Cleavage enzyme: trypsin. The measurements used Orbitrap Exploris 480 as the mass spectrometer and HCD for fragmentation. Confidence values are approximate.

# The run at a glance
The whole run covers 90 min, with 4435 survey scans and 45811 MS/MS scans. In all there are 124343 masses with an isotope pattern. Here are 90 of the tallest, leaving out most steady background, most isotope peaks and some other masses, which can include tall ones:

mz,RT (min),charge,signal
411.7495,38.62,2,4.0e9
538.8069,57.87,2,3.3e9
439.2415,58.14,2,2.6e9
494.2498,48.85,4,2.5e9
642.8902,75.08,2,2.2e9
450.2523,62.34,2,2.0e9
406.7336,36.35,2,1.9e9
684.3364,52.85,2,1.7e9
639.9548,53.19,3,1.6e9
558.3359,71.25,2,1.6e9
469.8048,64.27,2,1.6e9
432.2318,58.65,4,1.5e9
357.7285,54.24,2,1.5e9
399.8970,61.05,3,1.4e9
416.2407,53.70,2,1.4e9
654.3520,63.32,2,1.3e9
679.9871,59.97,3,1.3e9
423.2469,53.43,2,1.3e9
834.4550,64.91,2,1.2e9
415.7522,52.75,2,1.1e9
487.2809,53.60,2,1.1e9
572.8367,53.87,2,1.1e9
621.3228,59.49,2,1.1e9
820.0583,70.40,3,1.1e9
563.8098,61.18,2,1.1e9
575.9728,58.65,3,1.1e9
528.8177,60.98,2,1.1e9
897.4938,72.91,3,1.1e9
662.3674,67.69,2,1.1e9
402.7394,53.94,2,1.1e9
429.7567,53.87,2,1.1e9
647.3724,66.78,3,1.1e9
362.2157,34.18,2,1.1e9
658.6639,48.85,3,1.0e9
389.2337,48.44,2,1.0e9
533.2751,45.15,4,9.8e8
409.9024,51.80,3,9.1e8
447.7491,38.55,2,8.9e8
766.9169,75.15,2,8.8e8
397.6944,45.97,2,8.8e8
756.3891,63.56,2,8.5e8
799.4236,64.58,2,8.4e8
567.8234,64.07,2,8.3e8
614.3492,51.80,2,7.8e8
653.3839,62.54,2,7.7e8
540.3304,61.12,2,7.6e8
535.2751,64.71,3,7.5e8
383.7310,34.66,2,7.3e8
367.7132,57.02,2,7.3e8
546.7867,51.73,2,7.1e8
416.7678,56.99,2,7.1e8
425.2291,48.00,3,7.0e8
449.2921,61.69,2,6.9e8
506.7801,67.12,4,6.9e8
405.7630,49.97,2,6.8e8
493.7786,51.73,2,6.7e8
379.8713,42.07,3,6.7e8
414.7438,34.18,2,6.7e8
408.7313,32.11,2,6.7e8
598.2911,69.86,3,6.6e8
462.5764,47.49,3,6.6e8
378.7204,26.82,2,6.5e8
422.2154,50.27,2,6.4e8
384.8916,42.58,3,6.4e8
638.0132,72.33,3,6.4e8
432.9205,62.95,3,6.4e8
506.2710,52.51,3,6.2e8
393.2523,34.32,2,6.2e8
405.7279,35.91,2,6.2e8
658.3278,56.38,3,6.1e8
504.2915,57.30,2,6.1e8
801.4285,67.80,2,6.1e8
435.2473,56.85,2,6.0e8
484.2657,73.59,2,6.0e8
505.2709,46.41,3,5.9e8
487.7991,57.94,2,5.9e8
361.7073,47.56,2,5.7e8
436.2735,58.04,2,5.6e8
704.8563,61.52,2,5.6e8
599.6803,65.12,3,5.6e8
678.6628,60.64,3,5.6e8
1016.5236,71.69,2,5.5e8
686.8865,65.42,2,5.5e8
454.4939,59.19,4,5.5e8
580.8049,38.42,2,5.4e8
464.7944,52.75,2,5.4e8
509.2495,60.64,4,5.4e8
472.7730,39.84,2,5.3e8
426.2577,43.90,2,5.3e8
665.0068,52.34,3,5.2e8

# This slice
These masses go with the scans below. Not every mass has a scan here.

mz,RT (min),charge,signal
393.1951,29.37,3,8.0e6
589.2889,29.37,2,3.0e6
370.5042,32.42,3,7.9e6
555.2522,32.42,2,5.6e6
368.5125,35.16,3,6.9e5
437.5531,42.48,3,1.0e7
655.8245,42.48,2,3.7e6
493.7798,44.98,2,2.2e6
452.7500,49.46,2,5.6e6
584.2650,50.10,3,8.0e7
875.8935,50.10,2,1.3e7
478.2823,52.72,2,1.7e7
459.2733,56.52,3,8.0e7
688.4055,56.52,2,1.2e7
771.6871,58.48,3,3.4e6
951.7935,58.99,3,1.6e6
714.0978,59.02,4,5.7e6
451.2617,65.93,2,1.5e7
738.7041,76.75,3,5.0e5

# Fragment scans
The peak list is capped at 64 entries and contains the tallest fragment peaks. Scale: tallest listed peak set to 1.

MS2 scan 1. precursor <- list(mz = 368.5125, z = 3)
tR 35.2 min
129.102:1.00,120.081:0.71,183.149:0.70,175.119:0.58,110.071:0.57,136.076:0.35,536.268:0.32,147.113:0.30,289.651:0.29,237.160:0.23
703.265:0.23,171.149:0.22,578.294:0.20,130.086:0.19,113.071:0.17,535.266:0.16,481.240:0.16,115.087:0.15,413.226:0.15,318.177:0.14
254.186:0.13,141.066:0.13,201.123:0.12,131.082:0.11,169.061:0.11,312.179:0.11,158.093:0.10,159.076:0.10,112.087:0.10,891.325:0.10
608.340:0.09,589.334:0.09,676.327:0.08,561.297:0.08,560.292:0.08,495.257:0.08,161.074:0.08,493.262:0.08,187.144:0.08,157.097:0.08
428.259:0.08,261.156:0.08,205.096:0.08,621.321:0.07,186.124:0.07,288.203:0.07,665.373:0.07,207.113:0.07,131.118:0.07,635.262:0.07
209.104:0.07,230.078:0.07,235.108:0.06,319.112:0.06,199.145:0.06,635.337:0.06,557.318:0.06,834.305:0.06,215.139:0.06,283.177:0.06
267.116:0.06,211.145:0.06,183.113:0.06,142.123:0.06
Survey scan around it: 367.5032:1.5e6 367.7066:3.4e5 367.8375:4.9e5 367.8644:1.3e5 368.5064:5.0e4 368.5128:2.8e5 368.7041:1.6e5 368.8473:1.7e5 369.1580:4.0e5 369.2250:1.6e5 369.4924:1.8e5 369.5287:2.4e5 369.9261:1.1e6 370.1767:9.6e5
Top candidate: unidentified

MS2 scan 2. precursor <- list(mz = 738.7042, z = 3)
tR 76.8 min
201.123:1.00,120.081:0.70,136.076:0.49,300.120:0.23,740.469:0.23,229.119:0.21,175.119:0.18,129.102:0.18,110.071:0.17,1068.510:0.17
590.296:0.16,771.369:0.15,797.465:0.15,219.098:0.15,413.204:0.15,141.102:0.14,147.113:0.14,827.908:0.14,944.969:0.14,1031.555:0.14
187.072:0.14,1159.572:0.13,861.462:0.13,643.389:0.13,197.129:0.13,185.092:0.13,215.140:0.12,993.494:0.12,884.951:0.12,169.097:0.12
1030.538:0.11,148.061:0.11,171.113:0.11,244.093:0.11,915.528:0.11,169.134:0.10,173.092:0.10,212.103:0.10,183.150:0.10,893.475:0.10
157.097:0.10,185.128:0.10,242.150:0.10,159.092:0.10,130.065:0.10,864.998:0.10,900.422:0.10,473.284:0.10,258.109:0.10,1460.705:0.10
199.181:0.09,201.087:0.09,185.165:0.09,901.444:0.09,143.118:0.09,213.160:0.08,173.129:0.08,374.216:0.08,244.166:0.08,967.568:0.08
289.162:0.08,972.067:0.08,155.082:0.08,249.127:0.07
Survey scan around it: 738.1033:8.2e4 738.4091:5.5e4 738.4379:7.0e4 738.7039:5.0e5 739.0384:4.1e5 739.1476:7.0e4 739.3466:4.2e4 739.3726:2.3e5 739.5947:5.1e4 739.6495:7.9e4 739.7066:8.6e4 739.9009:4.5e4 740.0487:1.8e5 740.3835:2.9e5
Top candidate: DIPSDLLSDVEHYREILAE (99%)
Marked peaks: 110.071: imm(H) | 136.076: imm(Y) | 148.061: y1 | 201.087: y2-H2O | 201.123: a2 | 219.098: y2 | 229.119: b2 | 300.120: int PSD | 413.204: b4 | 893.475: y7 | 944.969: y16²⁺ | 993.494: y17²⁺ | 1030.538: y8 | 1159.572: y9 | 1460.705: y12

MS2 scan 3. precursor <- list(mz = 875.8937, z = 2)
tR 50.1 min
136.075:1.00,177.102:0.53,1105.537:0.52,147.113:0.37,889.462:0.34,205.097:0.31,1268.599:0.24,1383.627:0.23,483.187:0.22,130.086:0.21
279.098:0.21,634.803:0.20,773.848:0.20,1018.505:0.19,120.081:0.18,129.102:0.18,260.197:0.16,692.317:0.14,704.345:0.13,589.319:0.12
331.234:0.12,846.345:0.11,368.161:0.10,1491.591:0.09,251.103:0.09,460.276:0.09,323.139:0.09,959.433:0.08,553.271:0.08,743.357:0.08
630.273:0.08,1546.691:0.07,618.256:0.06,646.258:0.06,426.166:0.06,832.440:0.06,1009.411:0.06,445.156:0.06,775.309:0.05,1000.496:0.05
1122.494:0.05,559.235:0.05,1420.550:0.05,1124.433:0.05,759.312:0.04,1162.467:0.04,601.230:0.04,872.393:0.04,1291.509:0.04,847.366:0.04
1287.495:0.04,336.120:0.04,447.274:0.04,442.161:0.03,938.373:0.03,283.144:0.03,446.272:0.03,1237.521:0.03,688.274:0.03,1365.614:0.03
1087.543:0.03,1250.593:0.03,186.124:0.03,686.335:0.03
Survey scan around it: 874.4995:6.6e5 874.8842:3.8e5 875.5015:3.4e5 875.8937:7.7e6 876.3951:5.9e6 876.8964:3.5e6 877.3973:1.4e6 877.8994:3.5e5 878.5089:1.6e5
Top candidate: GFYDYSEGKDEEAIK (99%)
Marked peaks: 120.081: imm(F) | 129.102: y1-H2O | 130.086: y1-NH3 | 136.075: imm(Y) | 147.113: y1 | 177.102: a2 | 186.124: int GK | 205.097: b2 | 251.103: int YS | 260.197: y2 | 279.098: int YD | 331.234: y3 | 368.161: b3 | 426.166: int FYD | 442.161: int YDY | 445.156: int DEEA | 460.276: y4 | 483.187: b4 | 553.271: y10²⁺ | 589.319: y5 | 634.803: y11²⁺ | 686.335: y6-H2O | 692.317: y12²⁺ | 704.345: y6 | 773.848: y13²⁺ | 832.440: y7 | 889.462: y8 | 1000.496: y9-H2O | 1018.505: y9 | 1105.537: y10 | 1162.467: b10 | 1250.593: y11-H2O | 1268.599: y11 | 1291.509: b11 | 1365.614: y12-H2O | 1383.627: y12 | 1420.550: b12 | 1491.591: b13 | 1546.691: y13

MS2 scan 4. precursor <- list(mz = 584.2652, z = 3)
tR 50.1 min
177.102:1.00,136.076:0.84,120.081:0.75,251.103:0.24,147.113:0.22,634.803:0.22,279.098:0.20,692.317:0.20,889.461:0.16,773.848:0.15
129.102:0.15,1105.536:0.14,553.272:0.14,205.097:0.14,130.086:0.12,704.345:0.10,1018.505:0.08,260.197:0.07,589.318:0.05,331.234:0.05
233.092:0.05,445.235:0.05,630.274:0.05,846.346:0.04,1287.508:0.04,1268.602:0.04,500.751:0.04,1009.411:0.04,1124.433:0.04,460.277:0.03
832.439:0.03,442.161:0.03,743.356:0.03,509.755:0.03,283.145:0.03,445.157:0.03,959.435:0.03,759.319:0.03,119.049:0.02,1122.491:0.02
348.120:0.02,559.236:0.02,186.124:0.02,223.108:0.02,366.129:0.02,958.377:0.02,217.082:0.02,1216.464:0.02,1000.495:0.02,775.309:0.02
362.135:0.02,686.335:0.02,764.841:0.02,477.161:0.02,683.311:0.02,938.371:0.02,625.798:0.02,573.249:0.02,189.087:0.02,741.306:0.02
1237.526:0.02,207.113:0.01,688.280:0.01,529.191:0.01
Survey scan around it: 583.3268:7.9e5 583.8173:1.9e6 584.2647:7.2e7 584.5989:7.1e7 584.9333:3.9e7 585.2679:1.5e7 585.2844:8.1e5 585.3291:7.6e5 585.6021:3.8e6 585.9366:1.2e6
The same neutral mass as scan 3, at another charge and at about the same time. Recurring here: scan 3's y8, y9, y10, y10²⁺, y11, y11²⁺, y12²⁺ and y13²⁺.
Top candidate: GFYDYSEGKDEEAIK (99%)
Marked peaks: 120.081: imm(F) | 129.102: y1-H2O | 130.086: y1-NH3 | 136.076: imm(Y) | 147.113: y1 | 177.102: a2 | 186.124: int GK | 189.087: int SE-CO | 205.097: b2 | 217.082: int SE | 223.108: int YS-CO | 233.092: int YS-H2O | 251.103: int YS | 260.197: y2 | 279.098: int YD | 331.234: y3 | 348.120: int DYS-H2O | 366.129: int DYS | 442.161: int YDY | 445.157: int DEEA | 445.235: y8²⁺ | 460.277: y4 | 500.751: y9-H2O²⁺ | 509.755: y9²⁺ | 529.191: int YDYS | 553.272: y10²⁺ | 589.318: y5 | 625.798: y11-H2O²⁺ | 634.803: y11²⁺ | 683.311: y12-H2O²⁺ | 686.335: y6-H2O | 692.317: y12²⁺ | 704.345: y6 | 764.841: y13-H2O²⁺ | 773.848: y13²⁺ | 832.439: y7 | 889.461: y8 | 1000.495: y9-H2O | 1018.505: y9 | 1105.536: y10 | 1268.602: y11

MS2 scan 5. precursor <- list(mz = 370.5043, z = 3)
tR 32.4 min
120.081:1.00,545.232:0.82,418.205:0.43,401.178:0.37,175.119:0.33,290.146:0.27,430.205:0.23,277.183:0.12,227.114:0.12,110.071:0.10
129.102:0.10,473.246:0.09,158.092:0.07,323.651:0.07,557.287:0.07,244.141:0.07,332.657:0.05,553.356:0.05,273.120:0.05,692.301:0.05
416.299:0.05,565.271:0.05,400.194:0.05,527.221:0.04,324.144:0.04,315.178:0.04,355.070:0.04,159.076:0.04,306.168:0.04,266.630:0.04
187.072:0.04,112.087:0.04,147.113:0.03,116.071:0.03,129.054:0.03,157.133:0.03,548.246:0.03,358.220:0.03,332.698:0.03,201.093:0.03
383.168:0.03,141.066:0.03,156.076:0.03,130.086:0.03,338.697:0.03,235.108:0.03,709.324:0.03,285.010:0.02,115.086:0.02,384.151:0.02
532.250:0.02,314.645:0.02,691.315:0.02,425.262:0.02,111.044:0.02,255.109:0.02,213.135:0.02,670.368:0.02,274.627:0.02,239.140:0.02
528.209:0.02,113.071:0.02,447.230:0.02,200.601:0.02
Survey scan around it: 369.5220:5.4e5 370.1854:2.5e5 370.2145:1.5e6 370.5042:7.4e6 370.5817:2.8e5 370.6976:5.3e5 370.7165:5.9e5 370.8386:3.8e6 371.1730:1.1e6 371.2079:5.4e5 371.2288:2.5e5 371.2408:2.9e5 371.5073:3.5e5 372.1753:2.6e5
Top candidate: SRADDFQDR (99%)
Marked peaks: 112.087: imm(R-NH3) | 120.081: imm(F) | 158.092: b3²⁺ | 159.076: int AD-CO | 175.119: y1 | 187.072: int AD | 200.601: y3-H2O²⁺ | 201.093: y3-NH3²⁺ | 227.114: b2-NH3 | 244.141: b2 | 273.120: b5²⁺ | 274.627: y4-NH3²⁺ | 290.146: y2 | 315.178: b3 | 400.194: y3-H2O | 401.178: y3-NH3 | 418.205: y3 | 430.205: b4 | 527.221: b5-H2O | 528.209: b5-NH3 | 545.232: b5 | 548.246: y4-NH3 | 565.271: y4 | 692.301: b6

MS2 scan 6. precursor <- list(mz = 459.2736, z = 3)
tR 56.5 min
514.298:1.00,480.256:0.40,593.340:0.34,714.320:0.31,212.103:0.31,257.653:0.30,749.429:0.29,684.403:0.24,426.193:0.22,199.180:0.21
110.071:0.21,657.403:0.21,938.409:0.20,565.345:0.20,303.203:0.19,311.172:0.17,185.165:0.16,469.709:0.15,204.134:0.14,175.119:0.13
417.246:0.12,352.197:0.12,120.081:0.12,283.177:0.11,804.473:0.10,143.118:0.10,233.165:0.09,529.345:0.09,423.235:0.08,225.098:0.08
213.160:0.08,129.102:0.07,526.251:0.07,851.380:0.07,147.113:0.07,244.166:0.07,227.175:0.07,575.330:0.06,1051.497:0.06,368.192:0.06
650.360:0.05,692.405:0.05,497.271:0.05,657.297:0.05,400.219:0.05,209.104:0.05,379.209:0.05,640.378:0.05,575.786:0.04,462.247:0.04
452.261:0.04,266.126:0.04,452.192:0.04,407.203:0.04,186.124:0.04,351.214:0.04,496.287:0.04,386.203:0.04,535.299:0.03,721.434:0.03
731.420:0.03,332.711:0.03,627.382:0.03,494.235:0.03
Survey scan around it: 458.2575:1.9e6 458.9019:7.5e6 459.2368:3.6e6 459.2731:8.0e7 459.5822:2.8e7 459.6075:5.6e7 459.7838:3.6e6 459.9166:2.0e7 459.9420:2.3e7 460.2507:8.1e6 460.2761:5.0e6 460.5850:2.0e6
Top candidate: TLHAGIVGLPNVGK (99%)
Marked peaks: 110.071: imm(H) | 129.102: y1-H2O | 147.113: y1 | 185.165: int IV-CO | 186.124: y2-H2O | 204.134: y2 | 209.104: int HA | 212.103: int PN | 213.160: int IV | 257.653: y5²⁺ | 266.126: int HAG | 303.203: y3 | 311.172: int PNV | 352.197: b3 | 368.192: int PNVG | 379.209: int LHAG | 400.219: y4-NH3 | 417.246: y4 | 423.235: b4 | 452.261: a5 | 462.247: b5-H2O | 480.256: b5 | 497.271: y5-NH3 | 514.298: y5 | 565.345: a6 | 575.330: b6-H2O | 593.340: b6 | 627.382: y6 | 684.403: y7 | 692.405: b7 | 721.434: a8 | 731.420: b8-H2O | 749.429: b8

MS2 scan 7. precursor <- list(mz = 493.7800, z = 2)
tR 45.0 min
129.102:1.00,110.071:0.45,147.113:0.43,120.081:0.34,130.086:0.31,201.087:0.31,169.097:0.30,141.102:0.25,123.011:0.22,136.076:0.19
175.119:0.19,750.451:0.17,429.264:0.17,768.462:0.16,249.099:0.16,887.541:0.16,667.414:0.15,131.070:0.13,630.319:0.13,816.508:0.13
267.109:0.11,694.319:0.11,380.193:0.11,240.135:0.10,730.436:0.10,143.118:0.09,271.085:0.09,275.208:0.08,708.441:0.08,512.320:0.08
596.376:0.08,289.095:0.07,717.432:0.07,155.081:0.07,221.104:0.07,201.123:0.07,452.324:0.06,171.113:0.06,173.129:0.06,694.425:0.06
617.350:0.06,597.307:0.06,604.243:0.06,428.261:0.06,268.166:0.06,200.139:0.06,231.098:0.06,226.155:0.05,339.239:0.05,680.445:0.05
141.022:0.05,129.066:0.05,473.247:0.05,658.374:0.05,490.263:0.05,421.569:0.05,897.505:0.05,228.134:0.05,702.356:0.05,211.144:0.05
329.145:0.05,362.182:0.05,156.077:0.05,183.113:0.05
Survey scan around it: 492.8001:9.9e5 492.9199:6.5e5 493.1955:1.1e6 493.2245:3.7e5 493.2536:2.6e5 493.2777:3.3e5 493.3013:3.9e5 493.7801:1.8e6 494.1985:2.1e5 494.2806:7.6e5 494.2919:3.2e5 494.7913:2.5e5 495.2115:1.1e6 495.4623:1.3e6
Top candidate: KPLIGSATEA (90%)
Marked peaks: 201.087: y2-H2O | 226.155: b2 | 339.239: b3 | 452.324: b4 | 596.376: b6 | 667.414: b7 | 750.451: b8-H2O | 768.462: b8 | 897.505: b9

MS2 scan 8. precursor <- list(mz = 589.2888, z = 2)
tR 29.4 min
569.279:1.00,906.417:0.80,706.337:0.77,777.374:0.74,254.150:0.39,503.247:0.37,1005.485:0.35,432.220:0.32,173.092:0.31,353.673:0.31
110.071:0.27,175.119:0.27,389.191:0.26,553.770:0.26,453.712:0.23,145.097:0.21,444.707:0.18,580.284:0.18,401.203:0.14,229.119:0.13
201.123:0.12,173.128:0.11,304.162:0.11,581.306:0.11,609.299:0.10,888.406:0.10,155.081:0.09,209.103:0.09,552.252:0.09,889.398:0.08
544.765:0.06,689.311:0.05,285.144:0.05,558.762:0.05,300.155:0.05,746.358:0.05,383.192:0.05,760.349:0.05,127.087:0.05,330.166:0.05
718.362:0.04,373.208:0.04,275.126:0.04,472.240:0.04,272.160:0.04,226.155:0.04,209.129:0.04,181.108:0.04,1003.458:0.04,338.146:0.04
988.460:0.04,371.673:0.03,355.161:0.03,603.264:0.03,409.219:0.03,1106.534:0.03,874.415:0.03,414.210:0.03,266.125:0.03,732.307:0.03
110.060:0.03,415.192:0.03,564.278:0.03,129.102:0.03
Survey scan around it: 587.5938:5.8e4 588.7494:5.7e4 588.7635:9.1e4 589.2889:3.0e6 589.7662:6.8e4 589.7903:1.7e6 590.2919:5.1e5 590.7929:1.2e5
Top candidate: ATVEAHHQER (99%)
Marked peaks: 110.071: imm(H) | 145.097: a2 | 155.081: b2-H2O | 173.092: b2 | 173.128: int TV-CO | 175.119: y1 | 181.108: int AH-CO | 201.123: int TV | 209.103: int AH | 229.119: int VE | 254.150: b3-H2O | 266.125: int HQ | 272.160: b3 | 275.126: int HH | 300.155: int VEA | 304.162: y2 | 330.166: int TVE | 338.146: int EAH | 353.673: y5²⁺ | 373.208: a4 | 383.192: b4-H2O | 389.191: y6²⁺ | 401.203: b4 | 414.210: y3-H2O | 415.192: y3-NH3 | 432.220: y3 | 444.707: y7-H2O²⁺ | 453.712: y7²⁺ | 472.240: b5 | 503.247: y8²⁺ | 544.765: y9-H2O²⁺ | 552.252: y4-NH3 | 553.770: y9²⁺ | 569.279: y4 | 580.284: prec-H2O²⁺ | 581.306: a6 | 609.299: b6 | 689.311: y5-NH3 | 706.337: y5 | 718.362: a7 | 746.358: b7 | 760.349: y6-NH3 | 777.374: y6 | 874.415: b8 | 888.406: y7-H2O | 889.398: y7-NH3 | 906.417: y7 | 988.460: y8-NH3 | 1003.458: b9 | 1005.485: y8 | 1106.534: y9

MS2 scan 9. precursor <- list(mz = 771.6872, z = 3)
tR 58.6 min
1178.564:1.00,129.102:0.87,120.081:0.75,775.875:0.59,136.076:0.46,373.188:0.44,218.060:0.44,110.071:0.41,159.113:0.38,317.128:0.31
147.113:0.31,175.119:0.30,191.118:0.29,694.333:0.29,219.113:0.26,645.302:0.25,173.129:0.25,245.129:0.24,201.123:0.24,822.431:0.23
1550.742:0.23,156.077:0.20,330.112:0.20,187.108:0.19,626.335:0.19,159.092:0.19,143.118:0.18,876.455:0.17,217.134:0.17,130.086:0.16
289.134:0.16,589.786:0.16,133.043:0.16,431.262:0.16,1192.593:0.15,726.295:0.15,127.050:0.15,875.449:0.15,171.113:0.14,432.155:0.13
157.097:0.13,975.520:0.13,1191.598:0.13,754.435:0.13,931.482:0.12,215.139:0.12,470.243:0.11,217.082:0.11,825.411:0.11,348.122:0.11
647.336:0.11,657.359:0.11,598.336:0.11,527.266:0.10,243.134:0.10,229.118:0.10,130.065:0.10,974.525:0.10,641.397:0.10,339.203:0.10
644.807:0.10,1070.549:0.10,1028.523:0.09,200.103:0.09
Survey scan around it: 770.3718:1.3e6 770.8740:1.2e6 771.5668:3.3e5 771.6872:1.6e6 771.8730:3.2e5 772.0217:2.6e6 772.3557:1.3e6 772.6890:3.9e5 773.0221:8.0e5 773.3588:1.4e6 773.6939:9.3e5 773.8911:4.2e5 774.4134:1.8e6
Top candidate: C(+57.02)GVDTMVPFQPSGDKPVYC(+57.02)R (90%)
Marked peaks: 120.081: imm(F) | 133.043: a1 | 136.076: imm(Y) | 175.119: y1 | 218.060: b2 | 289.134: a3 | 317.128: b3 | 330.112: int DTM-H2O | 348.122: int DTM | 373.188: int PFQ | 432.155: b4 | 470.243: int PFQP | 589.786: y10²⁺ | 644.807: y11-H2O²⁺ | 645.302: y11-NH3²⁺ | 694.333: y5 | 775.875: y13²⁺ | 822.431: y6 | 825.411: y14²⁺ | 1178.564: y10 | 1550.742: y13

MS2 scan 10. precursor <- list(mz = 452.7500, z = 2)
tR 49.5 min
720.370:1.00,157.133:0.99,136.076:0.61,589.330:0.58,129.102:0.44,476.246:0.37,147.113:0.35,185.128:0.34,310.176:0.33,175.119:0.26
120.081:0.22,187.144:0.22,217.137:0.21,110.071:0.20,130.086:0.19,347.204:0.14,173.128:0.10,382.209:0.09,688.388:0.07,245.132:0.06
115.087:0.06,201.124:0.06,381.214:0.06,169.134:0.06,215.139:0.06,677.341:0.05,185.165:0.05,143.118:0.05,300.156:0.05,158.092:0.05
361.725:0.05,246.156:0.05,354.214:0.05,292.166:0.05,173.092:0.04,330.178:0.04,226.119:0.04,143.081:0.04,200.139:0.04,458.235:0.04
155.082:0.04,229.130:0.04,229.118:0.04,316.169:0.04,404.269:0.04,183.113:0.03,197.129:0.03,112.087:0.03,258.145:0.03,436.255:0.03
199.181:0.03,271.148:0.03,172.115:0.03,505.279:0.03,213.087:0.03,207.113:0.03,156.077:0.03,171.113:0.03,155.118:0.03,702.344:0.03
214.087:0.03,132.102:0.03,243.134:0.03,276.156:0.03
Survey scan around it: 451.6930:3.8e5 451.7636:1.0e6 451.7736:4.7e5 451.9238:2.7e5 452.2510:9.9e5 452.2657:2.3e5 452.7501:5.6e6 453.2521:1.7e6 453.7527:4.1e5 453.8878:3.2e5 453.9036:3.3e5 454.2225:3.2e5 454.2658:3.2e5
Top candidate: AIMLETAR (99%)
Marked peaks: 112.087: imm(R-NH3) | 155.082: int TA-H2O | 157.133: a2 | 158.092: y1-NH3 | 173.092: int TA | 175.119: y1 | 185.128: b2 | 215.139: int LE-CO | 217.137: int IM-CO | 229.130: y2-NH3 | 243.134: int LE | 245.132: int IM | 246.156: y2 | 316.169: b3 | 330.178: y3-NH3 | 347.204: y3 | 458.235: y4-H2O | 476.246: y4 | 589.330: y5 | 720.370: y6

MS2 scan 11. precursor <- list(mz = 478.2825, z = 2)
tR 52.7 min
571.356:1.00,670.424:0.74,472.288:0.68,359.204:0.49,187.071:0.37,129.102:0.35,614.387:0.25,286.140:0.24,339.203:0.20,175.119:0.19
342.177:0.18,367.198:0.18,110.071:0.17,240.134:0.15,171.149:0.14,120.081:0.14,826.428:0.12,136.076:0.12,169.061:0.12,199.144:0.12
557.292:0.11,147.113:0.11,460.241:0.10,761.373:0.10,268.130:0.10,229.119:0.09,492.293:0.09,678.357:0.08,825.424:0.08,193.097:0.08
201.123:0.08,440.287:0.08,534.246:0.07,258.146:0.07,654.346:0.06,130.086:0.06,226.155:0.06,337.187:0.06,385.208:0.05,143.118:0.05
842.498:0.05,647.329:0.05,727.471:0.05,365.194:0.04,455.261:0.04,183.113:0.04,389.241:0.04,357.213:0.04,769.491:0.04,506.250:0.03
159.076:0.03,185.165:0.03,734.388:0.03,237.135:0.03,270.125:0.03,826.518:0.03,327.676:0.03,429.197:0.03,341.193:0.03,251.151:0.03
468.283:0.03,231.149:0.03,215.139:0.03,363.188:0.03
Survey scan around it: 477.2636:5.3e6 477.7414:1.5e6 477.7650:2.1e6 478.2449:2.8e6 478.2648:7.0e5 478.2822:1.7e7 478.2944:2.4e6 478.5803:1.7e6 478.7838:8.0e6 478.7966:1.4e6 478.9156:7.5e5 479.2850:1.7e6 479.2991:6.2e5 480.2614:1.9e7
Top candidate: EGVVVLPSR (99%)
Marked peaks: 159.076: a2 | 169.061: b2-H2O | 171.149: int VV-CO | 175.119: y1 | 187.071: b2 | 199.144: int VV | 258.146: a3 | 268.130: b3-H2O | 286.140: b3 | 341.193: y3-H2O | 342.177: y3-NH3 | 357.213: a4 | 359.204: y3 | 367.198: b4-H2O | 385.208: b4 | 455.261: y4-NH3 | 472.288: y4 | 571.356: y5 | 670.424: y6 | 769.491: y7 | 826.518: y8

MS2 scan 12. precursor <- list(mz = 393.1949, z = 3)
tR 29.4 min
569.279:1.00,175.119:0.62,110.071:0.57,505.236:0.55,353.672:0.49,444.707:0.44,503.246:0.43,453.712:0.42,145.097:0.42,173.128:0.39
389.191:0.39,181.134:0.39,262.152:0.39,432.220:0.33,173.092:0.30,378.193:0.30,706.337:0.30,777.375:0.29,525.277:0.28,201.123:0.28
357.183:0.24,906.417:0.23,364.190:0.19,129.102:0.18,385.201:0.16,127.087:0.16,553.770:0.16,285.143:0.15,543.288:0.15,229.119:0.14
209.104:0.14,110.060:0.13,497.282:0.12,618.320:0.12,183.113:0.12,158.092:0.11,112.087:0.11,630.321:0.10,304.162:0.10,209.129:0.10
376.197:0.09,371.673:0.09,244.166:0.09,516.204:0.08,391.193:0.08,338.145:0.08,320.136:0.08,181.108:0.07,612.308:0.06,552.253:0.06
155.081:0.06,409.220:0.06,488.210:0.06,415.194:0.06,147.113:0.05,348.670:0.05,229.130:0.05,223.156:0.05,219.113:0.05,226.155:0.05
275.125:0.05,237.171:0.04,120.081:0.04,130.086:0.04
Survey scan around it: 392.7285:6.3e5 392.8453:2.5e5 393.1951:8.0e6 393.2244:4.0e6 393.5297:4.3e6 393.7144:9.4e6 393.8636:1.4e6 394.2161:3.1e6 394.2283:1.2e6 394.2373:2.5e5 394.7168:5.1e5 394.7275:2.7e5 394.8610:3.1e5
The same neutral mass as scan 8, in a different charge state and at about the same time. Shared peaks include that scan's y5, y5²⁺, y6, y6²⁺, y7, y7²⁺, y8²⁺ and y9²⁺.
Top candidate: ATVEAHHQER (99%)
Marked peaks: 110.071: imm(H) | 112.087: imm(R-NH3) | 145.097: a2 | 155.081: b2-H2O | 158.092: y1-NH3 | 173.092: b2 | 173.128: int TV-CO | 175.119: y1 | 181.108: int AH-CO | 183.113: int TV-H2O | 201.123: int TV | 209.104: int AH | 229.119: int VE | 244.166: a3 | 275.125: int HH | 285.143: y4²⁺ | 304.162: y2 | 320.136: int EAH-H2O | 338.145: int EAH | 353.672: y5²⁺ | 389.191: y6²⁺ | 415.194: y3-NH3 | 432.220: y3 | 444.707: y7-H2O²⁺ | 453.712: y7²⁺ | 503.246: y8²⁺ | 552.253: y4-NH3 | 553.770: y9²⁺ | 569.279: y4 | 706.337: y5 | 777.375: y6 | 906.417: y7

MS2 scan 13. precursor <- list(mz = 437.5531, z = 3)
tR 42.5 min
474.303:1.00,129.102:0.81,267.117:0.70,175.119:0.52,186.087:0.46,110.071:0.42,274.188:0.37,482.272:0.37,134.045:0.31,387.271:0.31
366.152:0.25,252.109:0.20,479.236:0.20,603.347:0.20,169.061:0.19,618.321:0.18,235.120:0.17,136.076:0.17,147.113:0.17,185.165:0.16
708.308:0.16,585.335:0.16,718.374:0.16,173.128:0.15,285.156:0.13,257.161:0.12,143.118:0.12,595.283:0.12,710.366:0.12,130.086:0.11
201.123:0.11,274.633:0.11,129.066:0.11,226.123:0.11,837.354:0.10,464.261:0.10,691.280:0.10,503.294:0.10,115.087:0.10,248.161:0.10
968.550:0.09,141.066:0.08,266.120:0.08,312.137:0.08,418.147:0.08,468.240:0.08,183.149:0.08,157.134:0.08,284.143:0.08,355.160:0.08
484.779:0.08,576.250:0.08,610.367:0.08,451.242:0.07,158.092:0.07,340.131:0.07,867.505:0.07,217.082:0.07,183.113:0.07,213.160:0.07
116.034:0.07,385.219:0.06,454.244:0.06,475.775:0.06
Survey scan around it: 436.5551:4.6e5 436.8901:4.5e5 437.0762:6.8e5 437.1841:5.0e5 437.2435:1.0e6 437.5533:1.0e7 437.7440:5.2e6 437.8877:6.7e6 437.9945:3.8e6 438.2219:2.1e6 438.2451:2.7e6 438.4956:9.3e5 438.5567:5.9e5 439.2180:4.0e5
Top candidate: GGHNLNDESLVR (99%)
Marked peaks: 110.071: imm(H) | 158.092: y1-NH3 | 173.128: int SL-CO | 175.119: y1 | 183.113: int SL-H2O | 185.165: int LV-CO | 201.123: int SL | 213.160: int LV | 217.082: int ES | 252.109: b3 | 257.161: y2-NH3 | 274.188: y2 | 366.152: b4 | 387.271: y3 | 451.242: a5 | 474.303: y4 | 479.236: b5 | 576.250: b6-NH3 | 585.335: y5-H2O | 603.347: y5 | 691.280: b7-NH3 | 708.308: b7 | 718.374: y6 | 837.354: b8

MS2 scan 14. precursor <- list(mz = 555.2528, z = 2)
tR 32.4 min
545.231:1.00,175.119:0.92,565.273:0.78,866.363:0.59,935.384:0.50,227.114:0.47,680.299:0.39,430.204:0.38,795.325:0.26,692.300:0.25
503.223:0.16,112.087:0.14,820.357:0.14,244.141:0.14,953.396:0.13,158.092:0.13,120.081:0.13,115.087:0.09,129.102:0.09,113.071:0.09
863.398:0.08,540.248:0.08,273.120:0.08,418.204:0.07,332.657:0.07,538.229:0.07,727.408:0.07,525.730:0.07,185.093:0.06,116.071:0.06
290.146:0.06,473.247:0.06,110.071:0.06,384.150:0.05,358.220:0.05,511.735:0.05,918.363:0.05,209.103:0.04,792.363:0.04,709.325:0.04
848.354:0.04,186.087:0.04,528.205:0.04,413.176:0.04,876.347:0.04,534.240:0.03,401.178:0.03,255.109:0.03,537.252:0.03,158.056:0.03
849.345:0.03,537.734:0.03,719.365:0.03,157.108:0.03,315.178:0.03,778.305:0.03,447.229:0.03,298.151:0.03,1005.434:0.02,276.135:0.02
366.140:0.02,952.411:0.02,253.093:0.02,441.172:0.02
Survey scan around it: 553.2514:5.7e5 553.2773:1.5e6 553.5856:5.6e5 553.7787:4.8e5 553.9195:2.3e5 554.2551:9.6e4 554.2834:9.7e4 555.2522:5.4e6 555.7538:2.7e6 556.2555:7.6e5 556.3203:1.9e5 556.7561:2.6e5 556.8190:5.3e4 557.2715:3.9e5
The same neutral mass as scan 5, in a different charge state and at about the same time. The peaks in common include scan 5's b4, b5, b5²⁺, b6, y1, y2, y3 and y4.
Top candidate: SRADDFQDR (99%)
Marked peaks: 112.087: imm(R-NH3) | 120.081: imm(F) | 157.108: y1-H2O | 158.092: y1-NH3 | 175.119: y1 | 227.114: b2-NH3 | 244.141: b2 | 273.120: b5²⁺ | 276.135: int FQ | 290.146: y2 | 298.151: b3-NH3 | 315.178: b3 | 401.178: y3-NH3 | 413.176: b4-NH3 | 418.204: y3 | 430.204: b4 | 503.223: y8-NH3²⁺ | 511.735: y8²⁺ | 528.205: b5-NH3 | 545.231: b5 | 565.273: y4 | 680.299: y5 | 692.300: b6 | 778.305: y6-NH3 | 792.363: a7 | 795.325: y6 | 820.357: b7 | 848.354: y7-H2O | 849.345: y7-NH3 | 866.363: y7 | 918.363: b8-NH3 | 935.384: b8 | 1005.434: y8-NH3

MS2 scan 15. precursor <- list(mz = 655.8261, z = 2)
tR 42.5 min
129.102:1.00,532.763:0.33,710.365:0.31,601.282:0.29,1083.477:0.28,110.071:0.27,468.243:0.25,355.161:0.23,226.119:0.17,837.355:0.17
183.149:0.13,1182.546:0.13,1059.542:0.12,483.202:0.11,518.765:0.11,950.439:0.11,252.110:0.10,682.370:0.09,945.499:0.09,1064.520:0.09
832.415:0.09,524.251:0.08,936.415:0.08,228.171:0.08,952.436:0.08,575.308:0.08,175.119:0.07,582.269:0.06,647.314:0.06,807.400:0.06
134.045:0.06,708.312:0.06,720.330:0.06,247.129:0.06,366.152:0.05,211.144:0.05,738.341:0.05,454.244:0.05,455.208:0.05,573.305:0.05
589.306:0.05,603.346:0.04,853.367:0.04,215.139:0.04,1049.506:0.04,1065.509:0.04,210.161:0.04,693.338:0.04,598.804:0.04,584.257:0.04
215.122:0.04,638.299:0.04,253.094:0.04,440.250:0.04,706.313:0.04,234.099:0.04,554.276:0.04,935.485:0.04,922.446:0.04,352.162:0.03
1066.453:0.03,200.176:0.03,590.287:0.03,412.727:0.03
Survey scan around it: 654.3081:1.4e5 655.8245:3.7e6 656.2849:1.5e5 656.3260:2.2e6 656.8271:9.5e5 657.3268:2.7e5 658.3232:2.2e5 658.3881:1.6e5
Same neutral mass as scan 13, in a different charge state and at about the same time. Shared peaks include that scan's b3, b4, b7, b8, y1 and y5.
Top candidate: GGHNLNDESLVR (99%)
Marked peaks: 110.071: imm(H) | 175.119: y1 | 234.099: b3-H2O | 252.110: b3 | 366.152: b4 | 590.287: y10-NH3²⁺ | 598.804: y10²⁺ | 603.346: y5 | 647.314: prec-NH3²⁺ | 708.312: b7 | 832.415: y7 | 837.355: b8 | 945.499: y8 | 1059.542: y9

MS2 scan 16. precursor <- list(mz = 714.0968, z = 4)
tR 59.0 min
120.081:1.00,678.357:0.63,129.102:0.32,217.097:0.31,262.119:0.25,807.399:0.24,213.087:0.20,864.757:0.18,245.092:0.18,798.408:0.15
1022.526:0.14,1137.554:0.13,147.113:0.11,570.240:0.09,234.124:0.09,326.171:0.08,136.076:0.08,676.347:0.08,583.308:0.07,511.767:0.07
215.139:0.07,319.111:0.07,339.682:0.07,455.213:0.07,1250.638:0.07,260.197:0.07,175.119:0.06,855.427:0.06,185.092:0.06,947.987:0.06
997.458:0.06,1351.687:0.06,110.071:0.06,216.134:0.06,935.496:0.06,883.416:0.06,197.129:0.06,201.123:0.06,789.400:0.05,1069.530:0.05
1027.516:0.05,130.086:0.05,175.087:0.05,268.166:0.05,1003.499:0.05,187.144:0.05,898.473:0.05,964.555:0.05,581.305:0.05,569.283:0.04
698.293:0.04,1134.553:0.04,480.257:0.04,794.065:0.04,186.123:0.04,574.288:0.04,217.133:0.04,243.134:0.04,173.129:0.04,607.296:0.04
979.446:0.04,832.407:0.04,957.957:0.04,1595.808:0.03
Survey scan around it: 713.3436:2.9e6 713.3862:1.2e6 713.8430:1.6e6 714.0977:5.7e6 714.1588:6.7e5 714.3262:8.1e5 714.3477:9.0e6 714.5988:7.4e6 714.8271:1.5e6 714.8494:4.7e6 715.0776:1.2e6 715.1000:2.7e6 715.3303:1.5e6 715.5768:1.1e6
Top candidate: FNPDLEDQGKNPFTLDSKEPTASFR (99%)
Marked peaks: 120.081: imm(F) | 175.119: y1 | 185.092: int PD-CO | 186.123: int GK | 187.144: int TL-CO | 197.129: int TL-H2O | 213.087: int PD | 215.139: int TL | 216.134: int SK | 234.124: a2 | 243.134: int LE | 245.092: b2-NH3 | 262.119: b2 | 326.171: int PDL | 339.682: y6²⁺ | 455.213: int PDLE | 480.257: y4 | 511.767: y9²⁺ | 569.283: y10²⁺ | 570.240: int PDLED | 574.288: int PFTLD | 581.305: y5 | 676.347: y12²⁺ | 678.357: y6 | 794.065: y21³⁺ | 798.408: y14²⁺ | 807.399: y7 | 832.407: y22³⁺ | 855.427: y15²⁺ | 864.757: y23³⁺ | 935.496: y8 | 947.987: y17²⁺ | 1003.499: y18-NH3²⁺ | 1022.526: y9 | 1069.530: y19²⁺ | 1137.554: y10 | 1250.638: y11 | 1351.687: y12 | 1595.808: y14

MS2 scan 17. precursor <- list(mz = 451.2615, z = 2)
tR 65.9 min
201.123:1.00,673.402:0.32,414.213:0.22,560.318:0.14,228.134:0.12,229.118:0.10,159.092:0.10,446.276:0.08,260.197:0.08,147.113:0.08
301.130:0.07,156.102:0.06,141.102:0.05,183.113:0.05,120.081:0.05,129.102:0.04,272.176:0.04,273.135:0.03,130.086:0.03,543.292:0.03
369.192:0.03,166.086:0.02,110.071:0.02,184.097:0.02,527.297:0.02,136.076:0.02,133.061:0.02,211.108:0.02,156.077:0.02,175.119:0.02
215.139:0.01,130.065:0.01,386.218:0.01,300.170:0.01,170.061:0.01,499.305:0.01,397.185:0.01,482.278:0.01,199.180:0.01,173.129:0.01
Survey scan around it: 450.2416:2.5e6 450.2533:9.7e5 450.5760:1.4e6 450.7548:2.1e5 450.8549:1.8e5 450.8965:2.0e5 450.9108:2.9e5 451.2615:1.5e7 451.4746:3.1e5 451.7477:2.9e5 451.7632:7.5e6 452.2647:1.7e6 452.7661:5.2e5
Top candidate: DIINWIK (99%)
Marked peaks: 129.102: y1-H2O | 130.086: y1-NH3 | 147.113: y1 | 159.092: imm(W) | 201.123: a2 | 211.108: b2-H2O | 228.134: int IN | 229.118: b2 | 260.197: y2 | 272.176: int WI-CO | 273.135: int NW-CO | 300.170: int WI | 301.130: int NW | 414.213: int INW | 446.276: y3 | 527.297: int IINW | 543.292: y4-NH3 | 560.318: y4 | 673.402: y5

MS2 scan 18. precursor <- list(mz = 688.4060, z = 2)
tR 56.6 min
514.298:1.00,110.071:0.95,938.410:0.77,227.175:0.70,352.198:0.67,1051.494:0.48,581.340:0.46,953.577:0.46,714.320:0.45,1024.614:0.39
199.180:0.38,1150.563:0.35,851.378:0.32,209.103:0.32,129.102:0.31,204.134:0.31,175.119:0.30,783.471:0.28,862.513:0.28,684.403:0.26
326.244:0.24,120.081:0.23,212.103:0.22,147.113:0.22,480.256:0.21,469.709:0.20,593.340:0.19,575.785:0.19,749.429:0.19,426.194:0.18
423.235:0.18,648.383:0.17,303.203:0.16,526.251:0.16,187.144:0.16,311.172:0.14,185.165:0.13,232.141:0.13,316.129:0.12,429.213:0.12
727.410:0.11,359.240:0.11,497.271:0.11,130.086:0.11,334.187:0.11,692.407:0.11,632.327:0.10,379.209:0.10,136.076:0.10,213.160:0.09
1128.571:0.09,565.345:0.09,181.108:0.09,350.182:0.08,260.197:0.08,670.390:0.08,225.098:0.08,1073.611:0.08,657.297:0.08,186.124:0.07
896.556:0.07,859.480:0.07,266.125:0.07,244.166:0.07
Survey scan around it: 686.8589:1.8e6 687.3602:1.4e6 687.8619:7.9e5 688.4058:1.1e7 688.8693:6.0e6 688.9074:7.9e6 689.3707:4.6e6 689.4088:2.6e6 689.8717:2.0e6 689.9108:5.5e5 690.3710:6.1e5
The same neutral mass as scan 6, at another charge and at about the same time. Recurring here: scan 6's b6, b7, b8, y1, y2, y3, y5 and y7.
Top candidate: TLHAGIVGLPNVGK (99%)
Marked peaks: 110.071: imm(H) | 129.102: y1-H2O | 130.086: y1-NH3 | 147.113: y1 | 181.108: int HA-CO | 185.165: int IV-CO | 186.124: y2-H2O | 187.144: a2 | 204.134: y2 | 209.103: int HA | 212.103: int PN | 213.160: int IV | 266.125: int HAG | 303.203: y3 | 311.172: int PNV | 334.187: b3-H2O | 352.198: b3 | 379.209: int LHAG | 423.235: b4 | 480.256: b5 | 497.271: y5-NH3 | 514.298: y5 | 565.345: a6 | 581.340: y12²⁺ | 593.340: b6 | 684.403: y7 | 692.407: b7 | 749.429: b8 | 783.471: y8 | 862.513: b9 | 896.556: y9 | 953.577: y10 | 1024.614: y11 | 1073.611: b11

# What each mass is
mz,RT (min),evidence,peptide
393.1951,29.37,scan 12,ATVEAHHQER
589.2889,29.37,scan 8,ATVEAHHQER
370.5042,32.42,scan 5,SRADDFQDR
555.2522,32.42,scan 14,SRADDFQDR
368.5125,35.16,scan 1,no label
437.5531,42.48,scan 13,GGHNLNDESLVR
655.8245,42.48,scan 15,GGHNLNDESLVR
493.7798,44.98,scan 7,KPLIGSATEA
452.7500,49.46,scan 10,AIMLETAR
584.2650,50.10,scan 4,GFYDYSEGKDEEAIK
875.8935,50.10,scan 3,GFYDYSEGKDEEAIK
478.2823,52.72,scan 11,EGVVVLPSR
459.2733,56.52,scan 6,TLHAGIVGLPNVGK
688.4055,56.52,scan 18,TLHAGIVGLPNVGK
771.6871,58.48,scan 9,C(+57.02)GVDTMVPFQPSGDKPVYC(+57.02)R
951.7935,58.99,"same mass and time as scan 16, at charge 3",FNPDLEDQGKNPFTLDSKEPTASFR
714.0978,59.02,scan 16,FNPDLEDQGKNPFTLDSKEPTASFR
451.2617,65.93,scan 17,DIINWIK
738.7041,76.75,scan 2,DIPSDLLSDVEHYREILAE